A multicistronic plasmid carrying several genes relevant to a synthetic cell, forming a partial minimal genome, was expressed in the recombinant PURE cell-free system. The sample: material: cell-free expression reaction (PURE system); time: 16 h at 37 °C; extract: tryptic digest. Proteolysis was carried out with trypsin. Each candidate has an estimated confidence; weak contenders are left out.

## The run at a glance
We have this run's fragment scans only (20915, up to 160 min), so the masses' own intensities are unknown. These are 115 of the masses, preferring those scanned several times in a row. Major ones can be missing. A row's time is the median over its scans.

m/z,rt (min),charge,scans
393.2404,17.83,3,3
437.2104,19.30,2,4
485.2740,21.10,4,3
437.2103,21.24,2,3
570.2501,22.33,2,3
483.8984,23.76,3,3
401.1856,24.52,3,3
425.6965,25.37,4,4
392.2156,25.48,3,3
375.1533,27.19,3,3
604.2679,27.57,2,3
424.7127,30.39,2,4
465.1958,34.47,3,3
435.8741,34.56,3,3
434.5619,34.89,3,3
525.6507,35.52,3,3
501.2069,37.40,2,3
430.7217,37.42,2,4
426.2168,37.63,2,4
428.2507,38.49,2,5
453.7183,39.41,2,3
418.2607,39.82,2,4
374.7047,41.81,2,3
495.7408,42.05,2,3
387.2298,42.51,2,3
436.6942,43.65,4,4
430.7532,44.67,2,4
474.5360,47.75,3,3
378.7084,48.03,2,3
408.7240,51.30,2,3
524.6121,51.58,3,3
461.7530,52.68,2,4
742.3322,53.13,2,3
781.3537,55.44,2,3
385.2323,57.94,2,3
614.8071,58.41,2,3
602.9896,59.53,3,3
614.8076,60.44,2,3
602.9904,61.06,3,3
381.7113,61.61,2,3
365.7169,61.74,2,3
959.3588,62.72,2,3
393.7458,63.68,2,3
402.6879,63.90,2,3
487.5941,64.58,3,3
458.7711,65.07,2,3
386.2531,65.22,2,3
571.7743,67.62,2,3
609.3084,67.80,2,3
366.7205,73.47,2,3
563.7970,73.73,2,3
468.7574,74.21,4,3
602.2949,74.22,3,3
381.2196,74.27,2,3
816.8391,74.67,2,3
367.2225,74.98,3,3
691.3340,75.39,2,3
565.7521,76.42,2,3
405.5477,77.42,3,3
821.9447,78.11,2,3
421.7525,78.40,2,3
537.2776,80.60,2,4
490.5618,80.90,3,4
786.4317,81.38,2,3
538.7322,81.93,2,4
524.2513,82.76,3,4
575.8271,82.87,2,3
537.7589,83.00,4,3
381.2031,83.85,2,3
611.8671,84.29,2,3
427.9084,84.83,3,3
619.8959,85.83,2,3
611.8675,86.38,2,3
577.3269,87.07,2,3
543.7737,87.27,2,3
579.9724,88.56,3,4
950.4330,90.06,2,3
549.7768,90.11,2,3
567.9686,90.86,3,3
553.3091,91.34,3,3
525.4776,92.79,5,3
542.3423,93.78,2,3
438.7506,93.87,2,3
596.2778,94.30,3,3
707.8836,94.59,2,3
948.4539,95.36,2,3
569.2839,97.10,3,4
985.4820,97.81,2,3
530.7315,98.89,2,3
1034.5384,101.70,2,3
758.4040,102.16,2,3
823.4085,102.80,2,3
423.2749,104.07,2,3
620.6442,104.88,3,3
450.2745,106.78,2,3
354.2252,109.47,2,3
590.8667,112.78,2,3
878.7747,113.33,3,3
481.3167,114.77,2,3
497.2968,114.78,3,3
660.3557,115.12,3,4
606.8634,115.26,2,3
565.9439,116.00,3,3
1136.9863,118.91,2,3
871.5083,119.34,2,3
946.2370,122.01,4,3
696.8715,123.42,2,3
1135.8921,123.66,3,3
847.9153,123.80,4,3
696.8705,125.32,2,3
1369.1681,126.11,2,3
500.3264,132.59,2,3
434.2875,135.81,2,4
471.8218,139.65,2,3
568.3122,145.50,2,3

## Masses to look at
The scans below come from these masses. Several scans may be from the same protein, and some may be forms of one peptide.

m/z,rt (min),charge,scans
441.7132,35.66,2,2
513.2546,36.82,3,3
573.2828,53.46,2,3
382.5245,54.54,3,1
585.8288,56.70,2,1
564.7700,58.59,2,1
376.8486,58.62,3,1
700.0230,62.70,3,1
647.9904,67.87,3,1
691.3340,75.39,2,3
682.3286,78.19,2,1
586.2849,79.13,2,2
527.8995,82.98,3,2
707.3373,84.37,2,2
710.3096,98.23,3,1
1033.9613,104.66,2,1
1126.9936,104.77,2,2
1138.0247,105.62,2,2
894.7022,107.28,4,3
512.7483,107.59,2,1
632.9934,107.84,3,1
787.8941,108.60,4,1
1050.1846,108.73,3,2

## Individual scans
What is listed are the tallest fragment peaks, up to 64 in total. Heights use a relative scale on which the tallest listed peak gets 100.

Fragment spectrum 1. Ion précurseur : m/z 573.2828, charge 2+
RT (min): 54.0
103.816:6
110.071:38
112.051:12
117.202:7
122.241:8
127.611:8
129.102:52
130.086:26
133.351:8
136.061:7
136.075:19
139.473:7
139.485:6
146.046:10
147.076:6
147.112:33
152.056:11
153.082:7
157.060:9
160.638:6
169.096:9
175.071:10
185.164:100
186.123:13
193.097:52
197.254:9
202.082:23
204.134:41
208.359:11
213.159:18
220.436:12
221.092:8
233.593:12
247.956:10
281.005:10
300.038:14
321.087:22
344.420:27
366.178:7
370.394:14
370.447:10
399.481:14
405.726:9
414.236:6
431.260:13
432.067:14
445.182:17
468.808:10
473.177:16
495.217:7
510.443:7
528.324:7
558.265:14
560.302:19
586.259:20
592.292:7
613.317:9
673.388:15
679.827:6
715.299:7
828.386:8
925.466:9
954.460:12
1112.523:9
Matches:
- GYDHLELNGK - 0.99
Annotated peaks: 193.097 a2, 129.102 y1-H2O, 204.134 y2, 110.071 H immonium, 147.112 y1, 130.086 y1-NH3, 586.259 b5, 560.302 y5, 136.075 Y immonium, 445.182 a4, 473.177 b4, 673.388 y6, 558.265 a5, 431.260 y4, 186.123 y2-H2O, 925.466 y8, 405.726 y7++, 828.386 b7, 221.092 b2, 715.299 b6, 495.217 internal DHLE, 366.178 internal DHL, 414.236 y4-NH3

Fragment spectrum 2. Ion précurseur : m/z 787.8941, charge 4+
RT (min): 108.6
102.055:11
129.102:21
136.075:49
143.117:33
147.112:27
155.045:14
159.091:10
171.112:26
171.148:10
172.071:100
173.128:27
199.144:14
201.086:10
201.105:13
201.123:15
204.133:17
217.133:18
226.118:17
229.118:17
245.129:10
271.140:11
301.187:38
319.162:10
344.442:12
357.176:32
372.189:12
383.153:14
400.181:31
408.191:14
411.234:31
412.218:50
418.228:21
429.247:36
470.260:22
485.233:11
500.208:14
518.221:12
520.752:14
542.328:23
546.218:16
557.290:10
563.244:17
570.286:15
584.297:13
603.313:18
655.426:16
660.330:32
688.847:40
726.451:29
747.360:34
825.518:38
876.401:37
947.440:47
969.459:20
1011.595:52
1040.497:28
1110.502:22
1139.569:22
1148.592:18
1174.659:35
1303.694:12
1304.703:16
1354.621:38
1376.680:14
Matches:
- AVDAINAGQEAVVVLDQTPFYAESGGQVGDK - 0.99
Annotated peaks: 136.075 Y immonium, 947.440 y10, 1354.621 y13, 876.401 y9, 747.360 y8, 143.117 a2, 660.330 y7, 357.176 b4, 1040.497 b11, 147.112 y1, 171.112 b2, 470.260 b5, 1110.502 y11, 1139.569 b12, 129.102 y1-H2O, 418.228 y4, 969.459 b10, 603.313 y6, 408.191 internal PFY, 584.297 b6, 201.105 y4-NH3++, 102.055 E immonium, 319.162 y3
Another precursor seems to contribute: GNVEYWVALIQPGK (2+), giving 172.071 b2, 204.133 y2, 271.140 b3, 301.187 y3, 400.181 b4, 429.247 y4, 542.328 y5, 563.244 b5, 726.451 y7, 825.518 y8, 1011.595 y9, 1174.659 y10, 1303.694 y11

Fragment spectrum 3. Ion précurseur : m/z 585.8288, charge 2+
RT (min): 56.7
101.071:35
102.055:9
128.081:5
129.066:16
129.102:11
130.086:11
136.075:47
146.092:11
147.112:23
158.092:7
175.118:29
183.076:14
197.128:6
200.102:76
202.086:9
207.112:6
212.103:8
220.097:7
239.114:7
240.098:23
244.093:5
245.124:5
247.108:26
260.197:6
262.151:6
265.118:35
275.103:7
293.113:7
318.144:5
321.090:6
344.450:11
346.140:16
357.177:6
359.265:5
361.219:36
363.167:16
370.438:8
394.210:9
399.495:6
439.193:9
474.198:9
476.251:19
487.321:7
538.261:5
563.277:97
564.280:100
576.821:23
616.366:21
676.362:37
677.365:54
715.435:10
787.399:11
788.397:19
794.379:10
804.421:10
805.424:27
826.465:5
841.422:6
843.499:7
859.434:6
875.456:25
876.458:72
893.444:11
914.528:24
Matches:
- QQAQVEQVLK - 0.99
Annotated peaks: 101.071 a1, 914.528 y8, 240.098 b2-NH3, 147.112 y1, 576.821 p-H2O++, 616.366 y5, 893.444 b8-H2O, 130.086 y1-NH3, 129.102 y1-H2O, 715.435 y6, 794.379 b7-H2O, 102.055 E immonium, 439.193 b4-NH3, 843.499 y7, 487.321 y4, 239.114 b2-H2O, 357.177 internal QVE, 260.197 y2, 538.261 b5-NH3, 359.265 y3, 826.465 y7-NH3
Another precursor seems to contribute: EYAQLSDVSR (2+), giving 175.118 y1, 262.151 y2, 293.113 b2, 361.219 y3, 563.277 y5, 676.362 y6, 804.421 y7, 875.456 y8

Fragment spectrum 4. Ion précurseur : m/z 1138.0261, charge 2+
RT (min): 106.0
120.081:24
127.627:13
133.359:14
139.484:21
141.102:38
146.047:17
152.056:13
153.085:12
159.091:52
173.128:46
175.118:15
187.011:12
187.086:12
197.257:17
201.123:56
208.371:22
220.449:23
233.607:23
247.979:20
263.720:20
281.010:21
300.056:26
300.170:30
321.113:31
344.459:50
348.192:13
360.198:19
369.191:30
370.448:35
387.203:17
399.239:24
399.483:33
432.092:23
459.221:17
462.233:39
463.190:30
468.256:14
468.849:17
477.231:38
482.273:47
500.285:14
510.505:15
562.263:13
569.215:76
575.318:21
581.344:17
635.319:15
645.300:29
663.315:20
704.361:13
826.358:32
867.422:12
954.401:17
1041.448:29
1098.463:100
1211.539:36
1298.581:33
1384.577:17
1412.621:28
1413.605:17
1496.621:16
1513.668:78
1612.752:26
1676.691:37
Matches:
- LWVTVYESDDEAYEIWEK - 0.99
Annotated peaks: 159.091 W immonium, 482.273 b4-H2O, 462.233 y3, 1676.691 y13, 300.170 b2, 399.239 b3, 575.318 y4, 581.344 b5-H2O, 1384.577 y11, 500.285 b4, 704.361 y5, 867.422 y6

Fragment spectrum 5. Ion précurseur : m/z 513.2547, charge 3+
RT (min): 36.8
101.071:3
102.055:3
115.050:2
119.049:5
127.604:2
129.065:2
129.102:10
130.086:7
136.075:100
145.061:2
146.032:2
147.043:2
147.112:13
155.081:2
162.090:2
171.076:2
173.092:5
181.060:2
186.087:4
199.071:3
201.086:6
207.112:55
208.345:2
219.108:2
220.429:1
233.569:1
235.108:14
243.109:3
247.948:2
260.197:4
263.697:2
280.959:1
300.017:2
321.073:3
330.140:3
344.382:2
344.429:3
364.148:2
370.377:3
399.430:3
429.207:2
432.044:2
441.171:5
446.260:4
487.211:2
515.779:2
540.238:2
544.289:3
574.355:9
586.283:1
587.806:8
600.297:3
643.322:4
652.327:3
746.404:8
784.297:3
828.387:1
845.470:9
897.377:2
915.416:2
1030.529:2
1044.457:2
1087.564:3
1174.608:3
Matches:
- YAESGGQVGDKGELK - 0.99
Annotated peaks: 136.075 Y immonium, 207.112 a2, 235.108 b2, 147.112 y1, 129.102 y1-H2O, 845.470 y8, 574.355 y5, 746.404 y7, 587.806 y12++, 130.086 y1-NH3, 201.086 internal AE, 173.092 internal AE-CO, 260.197 y2, 446.260 y4, 643.322 y13-H2O++, 186.087 internal GQ, 101.071 Q immonium, 102.055 E immonium, 1174.608 y12, 330.140 internal SGGQ, 652.327 y13++, 544.289 y11++, 243.109 internal GGQ, 1087.564 y11, 515.779 y10++, 145.061 internal SG, 364.148 b3, 115.050 internal GG

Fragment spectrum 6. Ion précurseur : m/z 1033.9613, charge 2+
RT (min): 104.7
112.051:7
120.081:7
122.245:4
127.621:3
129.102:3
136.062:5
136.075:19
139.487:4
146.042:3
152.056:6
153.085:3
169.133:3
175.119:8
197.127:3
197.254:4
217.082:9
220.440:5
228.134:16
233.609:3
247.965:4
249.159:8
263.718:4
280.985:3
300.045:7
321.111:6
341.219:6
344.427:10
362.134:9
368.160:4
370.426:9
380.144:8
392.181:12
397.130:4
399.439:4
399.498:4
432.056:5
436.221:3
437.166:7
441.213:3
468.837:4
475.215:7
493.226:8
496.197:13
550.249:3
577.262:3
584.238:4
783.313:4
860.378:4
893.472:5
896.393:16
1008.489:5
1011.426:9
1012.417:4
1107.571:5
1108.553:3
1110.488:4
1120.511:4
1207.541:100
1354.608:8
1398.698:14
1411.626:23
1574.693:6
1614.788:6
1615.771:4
Matches:
- LYDTYGFPVDLTADVC[Cysteinyl]R - 0.90
Annotated peaks: 1207.541 y10, 1411.626 y12, 136.075 Y immonium, 896.393 y7, 496.197 y3, 392.181 b3, 362.134 internal YDT-H2O, 217.082 internal DT, 1011.426 y8, 249.159 a2, 175.119 y1, 493.226 b4, 1354.608 y11, 380.144 internal YDT, 437.166 internal DTYG, 475.215 b4-H2O, 120.081 F immonium, 1574.693 y13, 397.130 y2, 1110.488 y9, 860.378 b7, 783.313 y6, 368.160 internal YGF, 197.127 internal PV, 169.133 internal PV-CO

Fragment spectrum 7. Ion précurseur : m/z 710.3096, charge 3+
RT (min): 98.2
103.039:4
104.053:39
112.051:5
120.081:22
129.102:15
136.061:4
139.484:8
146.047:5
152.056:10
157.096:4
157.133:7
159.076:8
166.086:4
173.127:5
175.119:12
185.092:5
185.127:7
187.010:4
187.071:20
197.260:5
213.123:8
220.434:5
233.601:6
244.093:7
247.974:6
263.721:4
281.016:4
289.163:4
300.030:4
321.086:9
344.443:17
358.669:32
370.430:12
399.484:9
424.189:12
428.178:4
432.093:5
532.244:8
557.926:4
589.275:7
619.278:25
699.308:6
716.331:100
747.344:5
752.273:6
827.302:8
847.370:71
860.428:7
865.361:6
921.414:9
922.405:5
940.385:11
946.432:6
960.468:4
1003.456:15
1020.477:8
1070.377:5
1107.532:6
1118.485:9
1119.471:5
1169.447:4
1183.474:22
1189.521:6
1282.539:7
Matches:
- SC[Glutathione]AFLIADGVMPSNENR - 0.85
Annotated peaks: 716.331 y6, 847.370 y7, 104.053 M immonium, 358.669 y6++, 619.278 y5, 120.081 F immonium, 1183.474 b9, 187.071 internal AD, 1003.456 y9, 129.102 internal GV-CO, 424.189 y7++, 175.119 y1, 940.385 b6, 1118.485 y10, 532.244 y4, 827.302 b5, 159.076 internal AD-CO, 185.127 internal IA, 1282.539 b10, 157.133 internal IA-CO, 244.093 internal NE, 699.308 y6-NH3, 946.432 y8, 1189.521 y11, 185.092 internal PS, 157.096 internal GV, 289.163 y2, 428.178 internal PSNE

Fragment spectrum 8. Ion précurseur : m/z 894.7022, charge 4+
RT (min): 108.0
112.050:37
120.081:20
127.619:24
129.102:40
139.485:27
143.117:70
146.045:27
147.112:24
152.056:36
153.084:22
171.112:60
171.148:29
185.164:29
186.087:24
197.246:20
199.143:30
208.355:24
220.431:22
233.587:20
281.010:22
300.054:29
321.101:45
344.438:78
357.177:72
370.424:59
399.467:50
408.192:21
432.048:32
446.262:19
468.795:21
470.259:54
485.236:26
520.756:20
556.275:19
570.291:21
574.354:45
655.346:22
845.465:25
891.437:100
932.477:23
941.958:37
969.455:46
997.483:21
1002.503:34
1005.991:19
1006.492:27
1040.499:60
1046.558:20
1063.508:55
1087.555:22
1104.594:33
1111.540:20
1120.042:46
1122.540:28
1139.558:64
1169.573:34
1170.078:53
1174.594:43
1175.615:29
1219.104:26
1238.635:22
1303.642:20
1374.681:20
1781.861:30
Compared with scan 2, this peptide measures about 427.23 Da heavier. The peaks in common include that scan's b2, b4, b5, b10, b11, b12 and y1. Shifted by that mass: scan 2's y4 to 845.465 (y8 here), y7 to 1087.555 (y11 here), y8 to 1174.594 (y12 here), y9 to 1303.642 (y13 here), y10 to 1374.681 (y14 here).
Matches:
- AVDAINAGQEAVVVLDQTPFYAESGGQVGDKGELK - 0.99
Annotated peaks: 891.437 y17++, 357.177 b4, 143.117 a2, 1139.558 b12, 171.112 b2, 1040.499 b11, 1063.508 y20++, 470.259 b5, 1170.078 y22++ iso1, 1120.042 y21++, 969.455 b10, 574.354 y5, 1174.594 y12, 129.102 y1-H2O, 941.958 y18++, 1169.573 y22++, 199.143 internal VV, 1781.861 y17, 171.148 internal VV-CO, 1122.540 b12-NH3, 1006.492 y19++ iso1, 1219.104 y23++, 845.465 y8, 147.112 y1, 186.087 internal NA, 1087.555 y11, 655.346 b7, 1238.635 b13, 997.483 y19-NH3++, 408.192 internal PFY, 1374.681 y14, 120.081 F immonium, 1303.642 y13, 1111.540 y21-NH3++, 1005.991 y19++, 446.262 y4

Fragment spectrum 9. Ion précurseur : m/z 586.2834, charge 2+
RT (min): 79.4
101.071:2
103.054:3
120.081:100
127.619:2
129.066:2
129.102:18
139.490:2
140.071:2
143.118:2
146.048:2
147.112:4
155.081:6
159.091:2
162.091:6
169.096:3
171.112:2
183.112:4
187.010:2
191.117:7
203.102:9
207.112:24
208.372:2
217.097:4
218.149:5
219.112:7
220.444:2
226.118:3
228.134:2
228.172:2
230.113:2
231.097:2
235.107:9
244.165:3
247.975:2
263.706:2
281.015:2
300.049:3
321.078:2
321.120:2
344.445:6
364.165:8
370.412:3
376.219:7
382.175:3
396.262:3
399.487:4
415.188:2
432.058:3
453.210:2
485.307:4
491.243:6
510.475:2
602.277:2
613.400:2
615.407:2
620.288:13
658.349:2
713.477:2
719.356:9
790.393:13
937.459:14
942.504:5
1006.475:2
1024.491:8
Matches:
- FSFAVEDTQK - 0.99
Annotated peaks: 120.081 F immonium, 207.112 a2, 129.102 y1-H2O, 937.459 y8, 620.288 y5, 790.393 y7, 719.356 y6, 235.107 b2, 1024.491 y9, 364.165 b3-H2O, 191.117 internal FA-CO, 376.219 y3, 219.112 internal FA, 491.243 y4, 147.112 y1, 217.097 b2-H2O, 382.175 b3, 101.071 Q immonium, 602.277 y5-H2O, 453.210 b4, 143.118 internal AV-CO, 230.113 internal TQ, 171.112 internal AV, 1006.475 y9-H2O

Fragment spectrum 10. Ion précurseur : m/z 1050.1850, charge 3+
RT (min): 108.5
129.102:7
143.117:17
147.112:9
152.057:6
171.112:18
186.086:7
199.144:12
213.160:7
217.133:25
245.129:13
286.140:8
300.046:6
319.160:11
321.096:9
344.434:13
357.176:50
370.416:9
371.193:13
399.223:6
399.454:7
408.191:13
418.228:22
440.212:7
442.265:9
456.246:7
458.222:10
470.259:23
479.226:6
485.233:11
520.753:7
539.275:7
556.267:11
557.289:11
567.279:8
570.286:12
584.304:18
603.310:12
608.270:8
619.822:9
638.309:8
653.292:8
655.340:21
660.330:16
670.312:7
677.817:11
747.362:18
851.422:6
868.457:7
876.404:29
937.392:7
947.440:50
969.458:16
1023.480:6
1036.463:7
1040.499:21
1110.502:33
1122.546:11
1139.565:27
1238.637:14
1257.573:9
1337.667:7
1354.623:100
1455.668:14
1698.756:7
The same neutral mass as scan 2, at another charge and at about the same time. Shared peaks include that scan's y4, y6, y7, y8, y9, y10, y11 and y13.
Matches:
- AVDAINAGQEAVVVLDQTPFYAESGGQVGDK - 0.99
Annotated peaks: 1354.623 y13, 357.176 b4, 947.440 y10, 1110.502 y11, 876.404 y9, 1139.565 b12, 217.133 internal PF-CO, 470.259 b5, 418.228 y4, 1040.499 b11, 655.340 b7, 747.362 y8, 584.304 b6, 171.112 b2, 143.117 a2, 969.458 b10, 660.330 y7, 1455.668 y14, 1238.637 b13, 408.191 internal PFY, 245.129 internal PF, 603.310 y6, 199.144 internal VV, 319.160 y3, 677.817 y13++, 1122.546 b12-NH3, 458.222 internal LDQT, 147.112 y1, 442.265 a5, 1257.573 y12, 567.279 b6-NH3, 638.309 b7-NH3, 286.140 b3, 608.270 internal PFYAE, 213.160 internal VL, 129.102 y1-H2O, 1698.756 y16, 186.086 internal NA, 456.246 internal VLDQ, 479.226 internal PFYA, 1023.480 b11-NH3, 399.223 internal VDAI

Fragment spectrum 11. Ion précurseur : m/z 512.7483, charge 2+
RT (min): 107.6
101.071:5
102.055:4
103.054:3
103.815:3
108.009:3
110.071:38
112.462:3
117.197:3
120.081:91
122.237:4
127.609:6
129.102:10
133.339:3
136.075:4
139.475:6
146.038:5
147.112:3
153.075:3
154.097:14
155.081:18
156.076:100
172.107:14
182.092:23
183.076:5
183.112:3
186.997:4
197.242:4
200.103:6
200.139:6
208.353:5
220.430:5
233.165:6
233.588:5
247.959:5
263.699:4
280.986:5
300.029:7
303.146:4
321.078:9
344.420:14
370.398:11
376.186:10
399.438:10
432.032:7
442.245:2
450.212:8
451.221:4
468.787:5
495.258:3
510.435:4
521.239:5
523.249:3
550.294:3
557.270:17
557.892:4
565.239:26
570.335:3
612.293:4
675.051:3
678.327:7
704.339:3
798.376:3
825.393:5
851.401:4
Matches:
- QAFLDFFH - 0.99
Annotated peaks: 156.076 y1, 120.081 F immonium, 110.071 H immonium, 565.239 y4, 182.092 b2-H2O, 557.270 b5-H2O, 172.107 a2, 376.186 internal FLD, 450.212 y3, 678.327 y5, 200.103 b2, 183.076 b2-NH3, 101.071 a1, 825.393 y6, 851.401 b7-H2O, 303.146 y2, 704.339 b6-H2O, 442.245 b4-H2O

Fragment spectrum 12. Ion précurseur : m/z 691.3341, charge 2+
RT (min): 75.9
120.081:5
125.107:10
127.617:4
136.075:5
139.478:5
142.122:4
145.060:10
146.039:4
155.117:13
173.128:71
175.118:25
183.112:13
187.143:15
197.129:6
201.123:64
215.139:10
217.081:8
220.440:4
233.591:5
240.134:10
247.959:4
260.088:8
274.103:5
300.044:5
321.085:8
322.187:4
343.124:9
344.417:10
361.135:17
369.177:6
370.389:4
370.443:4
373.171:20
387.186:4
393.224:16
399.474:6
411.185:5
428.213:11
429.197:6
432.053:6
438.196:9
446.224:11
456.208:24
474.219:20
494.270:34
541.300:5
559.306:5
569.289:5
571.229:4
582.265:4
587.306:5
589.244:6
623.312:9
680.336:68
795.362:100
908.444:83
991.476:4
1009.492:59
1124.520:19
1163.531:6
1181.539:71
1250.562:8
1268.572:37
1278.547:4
Matches:
- LSGDTLDGETAFR - 0.99
Annotated peaks: 795.362 y7, 908.444 y8, 173.128 a2, 1181.539 y11, 680.336 y6, 201.123 b2, 1009.492 y9, 1268.572 y12, 494.270 y4, 175.118 y1, 456.208 b5-H2O, 373.171 b4, 474.219 b5, 1124.520 y10, 361.135 internal SGDT, 393.224 y3, 187.143 internal TL-CO, 183.112 b2-H2O, 446.224 a5, 240.134 b3-H2O, 215.139 internal TL, 145.060 internal SG, 623.312 y5, 260.088 internal SGD, 217.081 internal DT, 1250.562 y12-H2O, 1163.531 y11-H2O, 197.129 internal TL-H2O, 569.289 b6-H2O, 559.306 a6, 120.081 F immonium, 274.103 internal GDT, 587.306 b6, 991.476 y9-H2O, 322.187 y2, 387.186 internal GDTL, 582.265 y11-H2O++

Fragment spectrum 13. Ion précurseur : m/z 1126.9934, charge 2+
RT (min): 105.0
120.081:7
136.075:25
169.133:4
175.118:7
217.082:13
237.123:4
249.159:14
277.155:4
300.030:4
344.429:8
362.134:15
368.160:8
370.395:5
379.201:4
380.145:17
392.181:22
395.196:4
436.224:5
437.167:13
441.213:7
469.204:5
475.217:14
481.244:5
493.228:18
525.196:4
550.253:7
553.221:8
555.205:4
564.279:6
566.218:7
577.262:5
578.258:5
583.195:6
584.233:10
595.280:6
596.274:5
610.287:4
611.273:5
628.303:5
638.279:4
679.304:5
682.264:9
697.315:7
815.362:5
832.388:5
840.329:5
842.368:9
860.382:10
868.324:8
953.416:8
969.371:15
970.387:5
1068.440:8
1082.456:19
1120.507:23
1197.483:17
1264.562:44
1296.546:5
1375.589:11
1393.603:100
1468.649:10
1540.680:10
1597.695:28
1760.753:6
Against scan 6, the neutral mass is about 186.06 Da heavier. Recurring here: scan 6's b3, b4, b7 and y1. Shifted by that mass: scan 6's y2 to 583.195, y3 to 682.264, y6 to 969.371, y7 to 1082.456, y8 to 1197.483.
Matches:
- LYDTYGFPVDLTADVC[Glutathione]R - 0.90
Annotated peaks: 1393.603 y10, 1597.695 y12, 136.075 Y immonium, 392.181 b3, 1082.456 y7, 493.228 b4, 380.145 internal YDT, 1197.483 y8, 362.134 internal YDT-H2O, 969.371 y6, 475.217 b4-H2O, 249.159 a2, 217.082 internal DT, 437.167 internal DTYG, 1375.589 y10-H2O, 1540.680 y11, 860.382 b7, 842.368 b7-H2O, 682.264 y3, 868.324 y5, 368.160 internal YGF, 175.118 y1, 120.081 F immonium, 697.315 y10++, 583.195 y2, 1760.753 y13, 469.204 internal TYGF, 832.388 a7, 1296.546 y9, 638.279 b5-H2O, 277.155 b2

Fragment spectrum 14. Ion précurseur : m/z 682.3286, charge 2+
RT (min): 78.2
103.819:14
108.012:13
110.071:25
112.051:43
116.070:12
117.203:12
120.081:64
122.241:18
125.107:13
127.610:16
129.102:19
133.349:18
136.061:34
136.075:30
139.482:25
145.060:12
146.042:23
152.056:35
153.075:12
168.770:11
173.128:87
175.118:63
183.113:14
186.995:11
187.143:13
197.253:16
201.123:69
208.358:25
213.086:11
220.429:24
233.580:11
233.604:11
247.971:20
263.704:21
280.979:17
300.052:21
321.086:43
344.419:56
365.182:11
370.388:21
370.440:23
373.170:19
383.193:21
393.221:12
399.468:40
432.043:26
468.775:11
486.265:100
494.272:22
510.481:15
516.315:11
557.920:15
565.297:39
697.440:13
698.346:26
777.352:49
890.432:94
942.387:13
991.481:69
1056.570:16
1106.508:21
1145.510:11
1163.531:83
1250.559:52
Against scan 12, this peptide measures about 18.01 Da lighter. Shared peaks include that scan's b2, b4, y1, y3 and y4. Shifted by that mass: scan 12's y7 to 777.352, y8 to 890.432, y9 to 991.481, y10 to 1106.508, y11 to 1163.531.
Matches:
- LSGDTLD[Dehydrated]GETAFR - 0.75
- LSGDTLDGE[Dehydrated]TAFR - 0.10
Positional isomers that this scan does not fully resolve.
Annotated peaks (top candidate): 890.432 y8, 173.128 a2, 1163.531 y11, 201.123 b2, 991.481 y9, 120.081 F immonium, 175.118 y1, 1250.559 y12, 777.352 y7, 494.272 y4, 1106.508 y10, 373.170 b4, 183.113 b2-H2O, 393.221 y3, 145.060 internal SG, 1145.510 y11-H2O

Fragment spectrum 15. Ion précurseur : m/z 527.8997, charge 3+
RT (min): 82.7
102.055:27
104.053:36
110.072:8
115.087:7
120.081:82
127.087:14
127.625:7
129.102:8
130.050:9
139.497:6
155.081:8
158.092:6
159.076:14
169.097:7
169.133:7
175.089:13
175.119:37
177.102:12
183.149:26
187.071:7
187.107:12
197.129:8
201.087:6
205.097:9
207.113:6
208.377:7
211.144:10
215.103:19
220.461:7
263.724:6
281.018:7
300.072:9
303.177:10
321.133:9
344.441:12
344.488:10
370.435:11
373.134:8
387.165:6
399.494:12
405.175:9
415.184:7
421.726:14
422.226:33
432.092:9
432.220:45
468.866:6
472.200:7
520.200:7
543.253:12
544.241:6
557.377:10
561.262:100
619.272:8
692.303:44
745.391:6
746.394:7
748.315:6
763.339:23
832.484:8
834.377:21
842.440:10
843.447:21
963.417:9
Matches:
- VDEAGFEAAMEEQR - 0.99
Annotated peaks: 561.262 y4, 120.081 F immonium, 432.220 y3, 692.303 y5, 175.119 y1, 104.053 M immonium, 102.055 E immonium, 763.339 y6, 834.377 y7, 215.103 b2, 187.107 a2, 543.253 y4-H2O, 177.102 internal GF-CO, 303.177 y2, 405.175 internal EAGF, 963.417 y8, 205.097 internal GF, 619.272 b6, 373.134 internal DEAG, 415.184 b4, 472.200 b5, 158.092 y1-NH3, 201.087 internal EA, 544.241 y4-NH3, 748.315 b7

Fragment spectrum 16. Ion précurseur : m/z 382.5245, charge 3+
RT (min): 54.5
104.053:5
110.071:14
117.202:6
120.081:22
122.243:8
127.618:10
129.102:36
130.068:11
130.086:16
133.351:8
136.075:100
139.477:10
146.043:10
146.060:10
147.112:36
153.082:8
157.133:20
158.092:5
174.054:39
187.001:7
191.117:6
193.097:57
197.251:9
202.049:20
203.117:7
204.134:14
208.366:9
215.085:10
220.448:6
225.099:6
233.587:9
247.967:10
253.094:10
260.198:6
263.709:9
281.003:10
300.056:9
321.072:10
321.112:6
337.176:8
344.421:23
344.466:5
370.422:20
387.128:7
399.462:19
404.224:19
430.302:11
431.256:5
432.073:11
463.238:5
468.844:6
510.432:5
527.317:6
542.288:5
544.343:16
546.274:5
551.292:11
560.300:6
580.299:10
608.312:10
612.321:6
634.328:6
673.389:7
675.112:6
The same neutral mass as scan 1, at another charge. Recurring here: that scan's y1, y2, y4, y5 and y6.
Matches:
- GYDHLELNGK - 0.99
Annotated peaks: 136.075 Y immonium, 193.097 a2, 147.112 y1, 129.102 y1-H2O, 130.086 y1-NH3, 110.071 H immonium, 204.134 y2, 673.389 y6, 560.300 y5, 542.288 y5-H2O, 463.238 y8++, 431.256 y4

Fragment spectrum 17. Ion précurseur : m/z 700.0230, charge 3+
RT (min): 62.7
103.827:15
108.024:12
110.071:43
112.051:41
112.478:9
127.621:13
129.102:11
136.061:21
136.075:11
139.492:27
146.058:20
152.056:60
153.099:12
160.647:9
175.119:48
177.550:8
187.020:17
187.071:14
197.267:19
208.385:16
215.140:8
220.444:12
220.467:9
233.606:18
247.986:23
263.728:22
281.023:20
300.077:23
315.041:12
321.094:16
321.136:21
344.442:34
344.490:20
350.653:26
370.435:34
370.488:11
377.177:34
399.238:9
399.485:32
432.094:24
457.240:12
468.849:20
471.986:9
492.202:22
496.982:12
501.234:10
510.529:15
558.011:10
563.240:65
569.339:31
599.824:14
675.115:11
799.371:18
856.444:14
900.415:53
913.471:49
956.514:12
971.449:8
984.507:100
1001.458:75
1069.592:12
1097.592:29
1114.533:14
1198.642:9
Matches:
- RIEAVTGEGAITTVHADSDR - 0.99
Annotated peaks: 984.507 b10, 1001.458 y9, 563.240 y5, 900.415 y8, 913.471 b9, 175.119 y1, 110.071 H immonium, 377.177 y3, 569.339 b5, 1097.592 b11, 350.653 y6++, 492.202 y4, 799.371 y7, 187.071 internal GE, 599.824 b12++, 856.444 b8, 956.514 a10, 1069.592 a11, 457.240 b9++, 501.234 y9++, 1198.642 b12, 399.238 b3, 215.140 internal IT

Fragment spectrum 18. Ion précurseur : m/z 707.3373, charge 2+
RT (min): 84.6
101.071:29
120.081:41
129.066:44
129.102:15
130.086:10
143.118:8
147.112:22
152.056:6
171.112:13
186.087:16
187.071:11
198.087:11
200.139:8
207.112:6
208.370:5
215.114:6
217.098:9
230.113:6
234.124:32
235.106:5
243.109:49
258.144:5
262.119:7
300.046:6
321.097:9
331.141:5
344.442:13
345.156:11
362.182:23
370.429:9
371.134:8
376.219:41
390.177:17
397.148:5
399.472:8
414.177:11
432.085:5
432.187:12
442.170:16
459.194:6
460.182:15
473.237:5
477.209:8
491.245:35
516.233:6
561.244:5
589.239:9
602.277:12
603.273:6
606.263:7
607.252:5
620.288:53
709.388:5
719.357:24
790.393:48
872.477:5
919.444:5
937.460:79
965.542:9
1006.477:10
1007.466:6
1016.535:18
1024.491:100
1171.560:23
Compared with scan 9, the neutral mass is about 242.11 Da heavier. The peaks in common include scan 9's y1, y3, y4, y5, y6, y7, y8 and y9. Moved by the same mass: that scan's b2 to 477.209 (b5 here).
Matches:
- GANFSFAVEDTQK - 0.99
Annotated peaks: 1024.491 y9, 937.460 y8, 620.288 y5, 243.109 b3, 790.393 y7, 129.066 b2, 120.081 F immonium, 376.219 y3, 491.245 y4, 234.124 internal NF-CO, 101.071 a2, 719.357 y6, 1171.560 y10, 362.182 a4, 147.112 y1, 390.177 b4, 186.087 internal AN, 129.102 y1-H2O, 460.182 b5-NH3, 171.112 internal AV, 602.277 y5-H2O, 1006.477 y9-H2O, 130.086 y1-NH3, 217.098 internal FS-H2O, 477.209 b5, 143.118 internal AV-CO, 262.119 internal NF, 606.263 b6-H2O, 215.114 a3, 230.113 internal TQ, 459.194 b5-H2O, 1007.466 y9-NH3, 207.112 internal FS-CO, 235.106 internal FS, 607.252 b6-NH3, 473.237 y4-H2O, 258.144 y2-NH3, 919.444 y8-H2O

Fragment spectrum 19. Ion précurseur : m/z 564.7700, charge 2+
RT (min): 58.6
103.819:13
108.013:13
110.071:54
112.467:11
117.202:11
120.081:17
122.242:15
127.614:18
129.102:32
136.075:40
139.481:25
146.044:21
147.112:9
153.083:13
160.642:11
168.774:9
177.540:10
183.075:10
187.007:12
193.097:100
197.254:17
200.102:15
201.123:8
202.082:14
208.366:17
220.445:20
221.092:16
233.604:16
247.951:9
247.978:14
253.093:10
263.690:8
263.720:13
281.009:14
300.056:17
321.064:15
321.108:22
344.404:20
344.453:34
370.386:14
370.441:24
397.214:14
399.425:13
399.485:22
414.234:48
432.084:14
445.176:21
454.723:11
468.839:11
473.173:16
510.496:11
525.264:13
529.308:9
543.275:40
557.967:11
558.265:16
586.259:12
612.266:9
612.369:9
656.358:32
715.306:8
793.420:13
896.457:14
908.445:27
Against scan 1, this peptide measures about 17.03 Da lighter. Shared peaks include that scan's b2, b4, b5, b6 and y1. Shifted by that mass, divided by the ion's charge: that scan's y4 to 414.234, y5 to 543.275, y6 to 656.358, y7++ to 397.214, y8 to 908.445.
Matches:
- GYDHLELN[Ammonia-loss]GK - 0.70
Annotated peaks: 193.097 a2, 110.071 H immonium, 414.234 y4, 543.275 y5, 136.075 Y immonium, 129.102 y1-H2O, 656.358 y6, 908.445 y8, 221.092 b2, 558.265 a5, 473.173 b4, 397.214 y7++, 525.264 y5-H2O, 793.420 y7, 586.259 b5, 454.723 y8++, 147.112 y1, 715.306 b6

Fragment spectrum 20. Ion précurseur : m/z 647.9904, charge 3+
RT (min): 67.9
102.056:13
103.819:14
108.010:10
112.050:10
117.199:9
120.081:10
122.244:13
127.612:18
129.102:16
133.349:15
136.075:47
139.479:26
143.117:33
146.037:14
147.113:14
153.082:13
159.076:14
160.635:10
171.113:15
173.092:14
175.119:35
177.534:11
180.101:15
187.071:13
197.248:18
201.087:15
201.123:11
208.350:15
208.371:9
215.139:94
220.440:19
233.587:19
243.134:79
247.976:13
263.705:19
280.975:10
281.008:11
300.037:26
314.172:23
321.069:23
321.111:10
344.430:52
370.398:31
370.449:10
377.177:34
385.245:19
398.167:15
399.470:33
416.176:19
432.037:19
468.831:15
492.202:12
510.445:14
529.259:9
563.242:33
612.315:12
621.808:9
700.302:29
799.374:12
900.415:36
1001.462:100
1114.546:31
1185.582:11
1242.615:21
Against scan 17, the neutral mass is about 156.10 Da lighter. Shared peaks include that scan's y1, y3, y4, y5, y7, y8 and y9. Shifted by that mass: that scan's b3 to 243.134 (b2 here).
Matches:
- IEAVTGEGAITTVHADSDR - 0.99
Annotated peaks: 1001.462 y9, 215.139 a2, 243.134 b2, 900.415 y8, 175.119 y1, 377.177 y3, 143.117 internal AV-CO, 563.242 y5, 1114.546 y10, 700.302 y6, 314.172 b3, 1242.615 y12, 201.087 internal EA, 171.113 internal AV, 159.076 internal TG, 173.092 internal EA-CO, 102.056 E immonium, 187.071 internal GE, 492.202 y4, 799.374 y7, 201.123 internal VT, 1185.582 y11, 621.808 y12++

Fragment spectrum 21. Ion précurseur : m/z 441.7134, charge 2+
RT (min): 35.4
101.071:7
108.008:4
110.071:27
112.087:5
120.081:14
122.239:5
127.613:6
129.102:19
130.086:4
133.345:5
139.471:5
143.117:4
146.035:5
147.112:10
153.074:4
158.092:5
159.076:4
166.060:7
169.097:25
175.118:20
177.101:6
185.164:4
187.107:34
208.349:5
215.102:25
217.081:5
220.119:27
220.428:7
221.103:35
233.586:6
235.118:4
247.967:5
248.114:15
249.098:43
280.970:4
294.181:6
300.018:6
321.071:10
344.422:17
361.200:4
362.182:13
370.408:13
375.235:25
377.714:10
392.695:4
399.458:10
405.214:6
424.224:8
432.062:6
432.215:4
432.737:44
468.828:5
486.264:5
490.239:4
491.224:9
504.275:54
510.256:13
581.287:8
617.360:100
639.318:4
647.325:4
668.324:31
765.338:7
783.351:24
Matches:
- VDSASEFK - 0.99
Annotated peaks: 187.107 a2, 668.324 y6, 215.102 b2, 783.351 y7, 129.102 y1-H2O, 120.081 F immonium, 510.256 y4, 147.112 y1, 581.287 y5, 765.338 y7-H2O, 294.181 y2, 405.214 y3-H2O, 130.086 y1-NH3

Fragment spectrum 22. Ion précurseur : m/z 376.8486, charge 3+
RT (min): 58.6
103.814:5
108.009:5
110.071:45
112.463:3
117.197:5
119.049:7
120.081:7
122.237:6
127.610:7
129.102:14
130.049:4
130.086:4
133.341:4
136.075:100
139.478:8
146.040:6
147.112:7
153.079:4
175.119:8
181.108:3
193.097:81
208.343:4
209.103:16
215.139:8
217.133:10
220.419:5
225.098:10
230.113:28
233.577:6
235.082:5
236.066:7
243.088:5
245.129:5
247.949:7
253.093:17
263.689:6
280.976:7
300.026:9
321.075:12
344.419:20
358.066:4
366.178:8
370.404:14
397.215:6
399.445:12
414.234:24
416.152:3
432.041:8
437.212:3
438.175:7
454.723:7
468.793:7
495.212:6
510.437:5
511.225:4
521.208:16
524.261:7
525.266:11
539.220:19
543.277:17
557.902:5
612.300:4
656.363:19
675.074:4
Compared with scan 1, the neutral mass is about 17.03 Da lighter. Shared peaks include that scan's y1. Moved by the same mass, divided by the ion's charge: scan 1's y4 to 414.234, y5 to 543.277, y6 to 656.363, y7++ to 397.215.
Matches:
- GYDHLELN[Ammonia-loss]GK - 0.70
Annotated peaks: 136.075 Y immonium, 193.097 a2, 110.071 H immonium, 414.234 y4, 656.363 y6, 543.277 y5, 253.093 internal DH, 129.102 y1-H2O, 525.266 y5-H2O, 225.098 internal DH-CO, 366.178 internal DHL, 454.723 y8++, 147.112 y1, 397.215 y7++, 130.086 y1-NH3

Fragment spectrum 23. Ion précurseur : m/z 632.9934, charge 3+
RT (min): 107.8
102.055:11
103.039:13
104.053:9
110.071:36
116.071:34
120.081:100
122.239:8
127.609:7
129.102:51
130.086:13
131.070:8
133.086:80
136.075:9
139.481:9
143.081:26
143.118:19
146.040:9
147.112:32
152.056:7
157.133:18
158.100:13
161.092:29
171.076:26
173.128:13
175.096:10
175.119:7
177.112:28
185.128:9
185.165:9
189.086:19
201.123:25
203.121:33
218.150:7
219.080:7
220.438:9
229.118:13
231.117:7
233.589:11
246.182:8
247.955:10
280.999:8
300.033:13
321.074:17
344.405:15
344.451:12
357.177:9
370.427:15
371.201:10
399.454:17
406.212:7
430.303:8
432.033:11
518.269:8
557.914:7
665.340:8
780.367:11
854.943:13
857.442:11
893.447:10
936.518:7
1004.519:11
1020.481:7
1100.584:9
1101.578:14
Matches:
- STAEIRQAFLDFFHSK - 0.99
Annotated peaks: 120.081 F immonium, 129.102 y1-H2O, 110.071 H immonium, 147.112 y1, 161.092 a2, 171.076 b2-H2O, 189.086 b2, 130.086 y1-NH3, 854.943 y14++, 1004.519 b9, 780.367 y6, 102.055 E immonium, 857.442 b8, 371.201 y3, 893.447 y7, 518.269 y4, 665.340 y5

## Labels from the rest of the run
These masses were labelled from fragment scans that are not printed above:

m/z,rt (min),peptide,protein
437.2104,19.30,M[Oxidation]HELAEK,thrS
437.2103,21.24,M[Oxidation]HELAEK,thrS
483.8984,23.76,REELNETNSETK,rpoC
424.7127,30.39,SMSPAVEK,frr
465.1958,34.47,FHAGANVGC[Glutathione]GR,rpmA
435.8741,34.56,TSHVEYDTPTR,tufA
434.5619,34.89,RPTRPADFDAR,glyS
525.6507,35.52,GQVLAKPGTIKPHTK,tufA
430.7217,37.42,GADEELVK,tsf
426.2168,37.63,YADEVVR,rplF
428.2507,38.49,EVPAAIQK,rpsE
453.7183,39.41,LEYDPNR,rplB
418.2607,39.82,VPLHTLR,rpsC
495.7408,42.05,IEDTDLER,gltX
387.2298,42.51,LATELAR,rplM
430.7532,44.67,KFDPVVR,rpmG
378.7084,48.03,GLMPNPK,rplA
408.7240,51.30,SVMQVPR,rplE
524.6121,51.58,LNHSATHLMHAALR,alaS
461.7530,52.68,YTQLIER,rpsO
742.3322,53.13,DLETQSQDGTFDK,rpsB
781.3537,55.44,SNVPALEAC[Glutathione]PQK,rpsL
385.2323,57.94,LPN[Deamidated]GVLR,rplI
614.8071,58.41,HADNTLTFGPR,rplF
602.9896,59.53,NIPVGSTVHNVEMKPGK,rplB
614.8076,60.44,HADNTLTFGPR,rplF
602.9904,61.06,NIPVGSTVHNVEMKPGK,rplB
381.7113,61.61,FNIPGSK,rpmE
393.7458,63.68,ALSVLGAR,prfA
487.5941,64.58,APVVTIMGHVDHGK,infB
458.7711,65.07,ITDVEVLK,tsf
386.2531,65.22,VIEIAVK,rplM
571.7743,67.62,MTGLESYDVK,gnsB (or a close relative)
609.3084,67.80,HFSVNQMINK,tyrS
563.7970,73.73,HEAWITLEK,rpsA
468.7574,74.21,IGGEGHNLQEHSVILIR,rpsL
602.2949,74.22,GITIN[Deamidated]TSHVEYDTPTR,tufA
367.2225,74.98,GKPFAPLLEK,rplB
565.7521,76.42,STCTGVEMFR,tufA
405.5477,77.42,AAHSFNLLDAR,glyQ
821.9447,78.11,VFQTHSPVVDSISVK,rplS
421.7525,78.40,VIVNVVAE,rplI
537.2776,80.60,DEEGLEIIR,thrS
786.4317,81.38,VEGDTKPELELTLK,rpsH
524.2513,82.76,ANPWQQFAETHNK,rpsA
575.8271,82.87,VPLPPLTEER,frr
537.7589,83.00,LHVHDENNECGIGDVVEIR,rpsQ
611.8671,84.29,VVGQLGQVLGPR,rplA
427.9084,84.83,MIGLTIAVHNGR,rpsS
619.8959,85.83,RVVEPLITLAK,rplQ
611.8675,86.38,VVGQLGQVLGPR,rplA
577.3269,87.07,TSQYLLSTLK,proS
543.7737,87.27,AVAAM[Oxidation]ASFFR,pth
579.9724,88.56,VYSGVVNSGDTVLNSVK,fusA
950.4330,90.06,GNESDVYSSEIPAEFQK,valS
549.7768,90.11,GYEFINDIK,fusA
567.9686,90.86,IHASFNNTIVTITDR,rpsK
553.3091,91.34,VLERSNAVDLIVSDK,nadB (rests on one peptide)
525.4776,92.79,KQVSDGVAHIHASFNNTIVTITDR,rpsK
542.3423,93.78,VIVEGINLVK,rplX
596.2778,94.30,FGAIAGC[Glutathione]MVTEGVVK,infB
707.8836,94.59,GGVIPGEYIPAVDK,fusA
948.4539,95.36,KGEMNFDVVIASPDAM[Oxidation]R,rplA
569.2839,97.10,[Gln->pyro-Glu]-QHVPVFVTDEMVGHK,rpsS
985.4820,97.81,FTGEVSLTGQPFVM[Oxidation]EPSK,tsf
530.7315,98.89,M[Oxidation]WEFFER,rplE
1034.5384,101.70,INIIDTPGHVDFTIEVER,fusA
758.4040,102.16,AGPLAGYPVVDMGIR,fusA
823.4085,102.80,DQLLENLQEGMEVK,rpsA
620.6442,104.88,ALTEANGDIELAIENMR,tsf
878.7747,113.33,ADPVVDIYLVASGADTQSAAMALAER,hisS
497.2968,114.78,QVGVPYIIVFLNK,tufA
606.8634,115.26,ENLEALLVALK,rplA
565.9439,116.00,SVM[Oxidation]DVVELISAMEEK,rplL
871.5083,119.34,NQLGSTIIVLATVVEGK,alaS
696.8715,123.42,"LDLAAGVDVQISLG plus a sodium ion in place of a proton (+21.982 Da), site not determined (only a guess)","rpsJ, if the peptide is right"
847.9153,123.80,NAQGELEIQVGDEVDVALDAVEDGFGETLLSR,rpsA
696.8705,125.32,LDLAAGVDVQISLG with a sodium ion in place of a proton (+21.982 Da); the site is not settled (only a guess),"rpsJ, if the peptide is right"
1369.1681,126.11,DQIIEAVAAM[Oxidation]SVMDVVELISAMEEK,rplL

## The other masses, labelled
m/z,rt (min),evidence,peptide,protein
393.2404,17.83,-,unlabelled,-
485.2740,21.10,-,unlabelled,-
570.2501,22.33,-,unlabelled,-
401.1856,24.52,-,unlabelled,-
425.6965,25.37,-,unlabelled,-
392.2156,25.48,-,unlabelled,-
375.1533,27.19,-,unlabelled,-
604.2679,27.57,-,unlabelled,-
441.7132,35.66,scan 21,VDSASEFK,alaS
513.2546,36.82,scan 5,YAESGGQVGDKGELK,alaS
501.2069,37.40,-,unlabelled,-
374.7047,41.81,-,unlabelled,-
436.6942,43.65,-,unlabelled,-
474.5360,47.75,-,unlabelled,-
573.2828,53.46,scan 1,GYDHLELNGK,alaS
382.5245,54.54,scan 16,GYDHLELNGK,alaS
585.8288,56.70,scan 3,QQAQVEQVLK,alaS
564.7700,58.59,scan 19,GYDHLELN[Ammonia-loss]GK (uncertain),"alaS, if the peptide is right"
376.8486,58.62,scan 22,GYDHLELN[Ammonia-loss]GK (uncertain),"alaS, if the peptide is right"
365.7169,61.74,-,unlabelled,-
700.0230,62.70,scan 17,RIEAVTGEGAITTVHADSDR,a variant or close relative of alaS
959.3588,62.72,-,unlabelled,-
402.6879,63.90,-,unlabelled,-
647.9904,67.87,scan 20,IEAVTGEGAITTVHADSDR,a variant or close relative of alaS
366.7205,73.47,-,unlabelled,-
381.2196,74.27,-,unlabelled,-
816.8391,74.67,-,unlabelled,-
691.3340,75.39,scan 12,LSGDTLDGETAFR,alaS
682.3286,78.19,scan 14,LSGDTLD[Dehydrated]GETAFR (site uncertain),alaS
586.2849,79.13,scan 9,FSFAVEDTQK,alaS
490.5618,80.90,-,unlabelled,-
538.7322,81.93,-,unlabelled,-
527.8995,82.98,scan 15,VDEAGFEAAMEEQR,alaS
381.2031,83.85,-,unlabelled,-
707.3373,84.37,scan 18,GANFSFAVEDTQK,alaS
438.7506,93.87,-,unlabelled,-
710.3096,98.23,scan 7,SC[Glutathione]AFLIADGVMPSNENR,alaS
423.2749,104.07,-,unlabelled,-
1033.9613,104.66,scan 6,LYDTYGFPVDLTADVC[Cysteinyl]R,alaS
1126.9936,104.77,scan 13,LYDTYGFPVDLTADVC[Glutathione]R,alaS
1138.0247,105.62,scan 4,LWVTVYESDDEAYEIWEK,alaS
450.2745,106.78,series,"likely a PEG-type polymer or detergent, one of a series with steps of C2H4O",-
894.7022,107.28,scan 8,AVDAINAGQEAVVVLDQTPFYAESGGQVGDKGELK,alaS
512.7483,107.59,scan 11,QAFLDFFH,alaS
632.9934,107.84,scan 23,STAEIRQAFLDFFHSK,alaS
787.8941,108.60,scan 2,AVDAINAGQEAVVVLDQTPFYAESGGQVGDK,alaS
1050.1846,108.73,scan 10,AVDAINAGQEAVVVLDQTPFYAESGGQVGDK,alaS
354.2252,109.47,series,"likely a PEG-type polymer or detergent, one of a series with steps of C2H4O",-
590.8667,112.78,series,"likely a PEG-type polymer or detergent, one of a series with steps of C2H4O",-
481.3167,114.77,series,"likely a PEG-type polymer or detergent, one of a series with steps of C2H4O",-
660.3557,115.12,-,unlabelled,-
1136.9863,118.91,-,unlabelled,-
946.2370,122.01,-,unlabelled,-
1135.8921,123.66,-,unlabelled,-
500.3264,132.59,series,"likely a PEG-type polymer or detergent, one of a series with steps of C2H4O",-
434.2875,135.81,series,"likely a PEG-type polymer or detergent, one of a series with steps of C2H4O",-
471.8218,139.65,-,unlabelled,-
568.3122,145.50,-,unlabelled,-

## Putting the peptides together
- Scans 1, 2, 3, 4, 5, 6, 7, 8, 9, 10, 11, 12, 13, 14, 15, 16, 17, 18, 20, 21 and 23: 17 peptides of Alanine--tRNA ligase (alaS, P00957, Escherichia coli) or of its close relatives. Scans 19 and 22 may belong here too.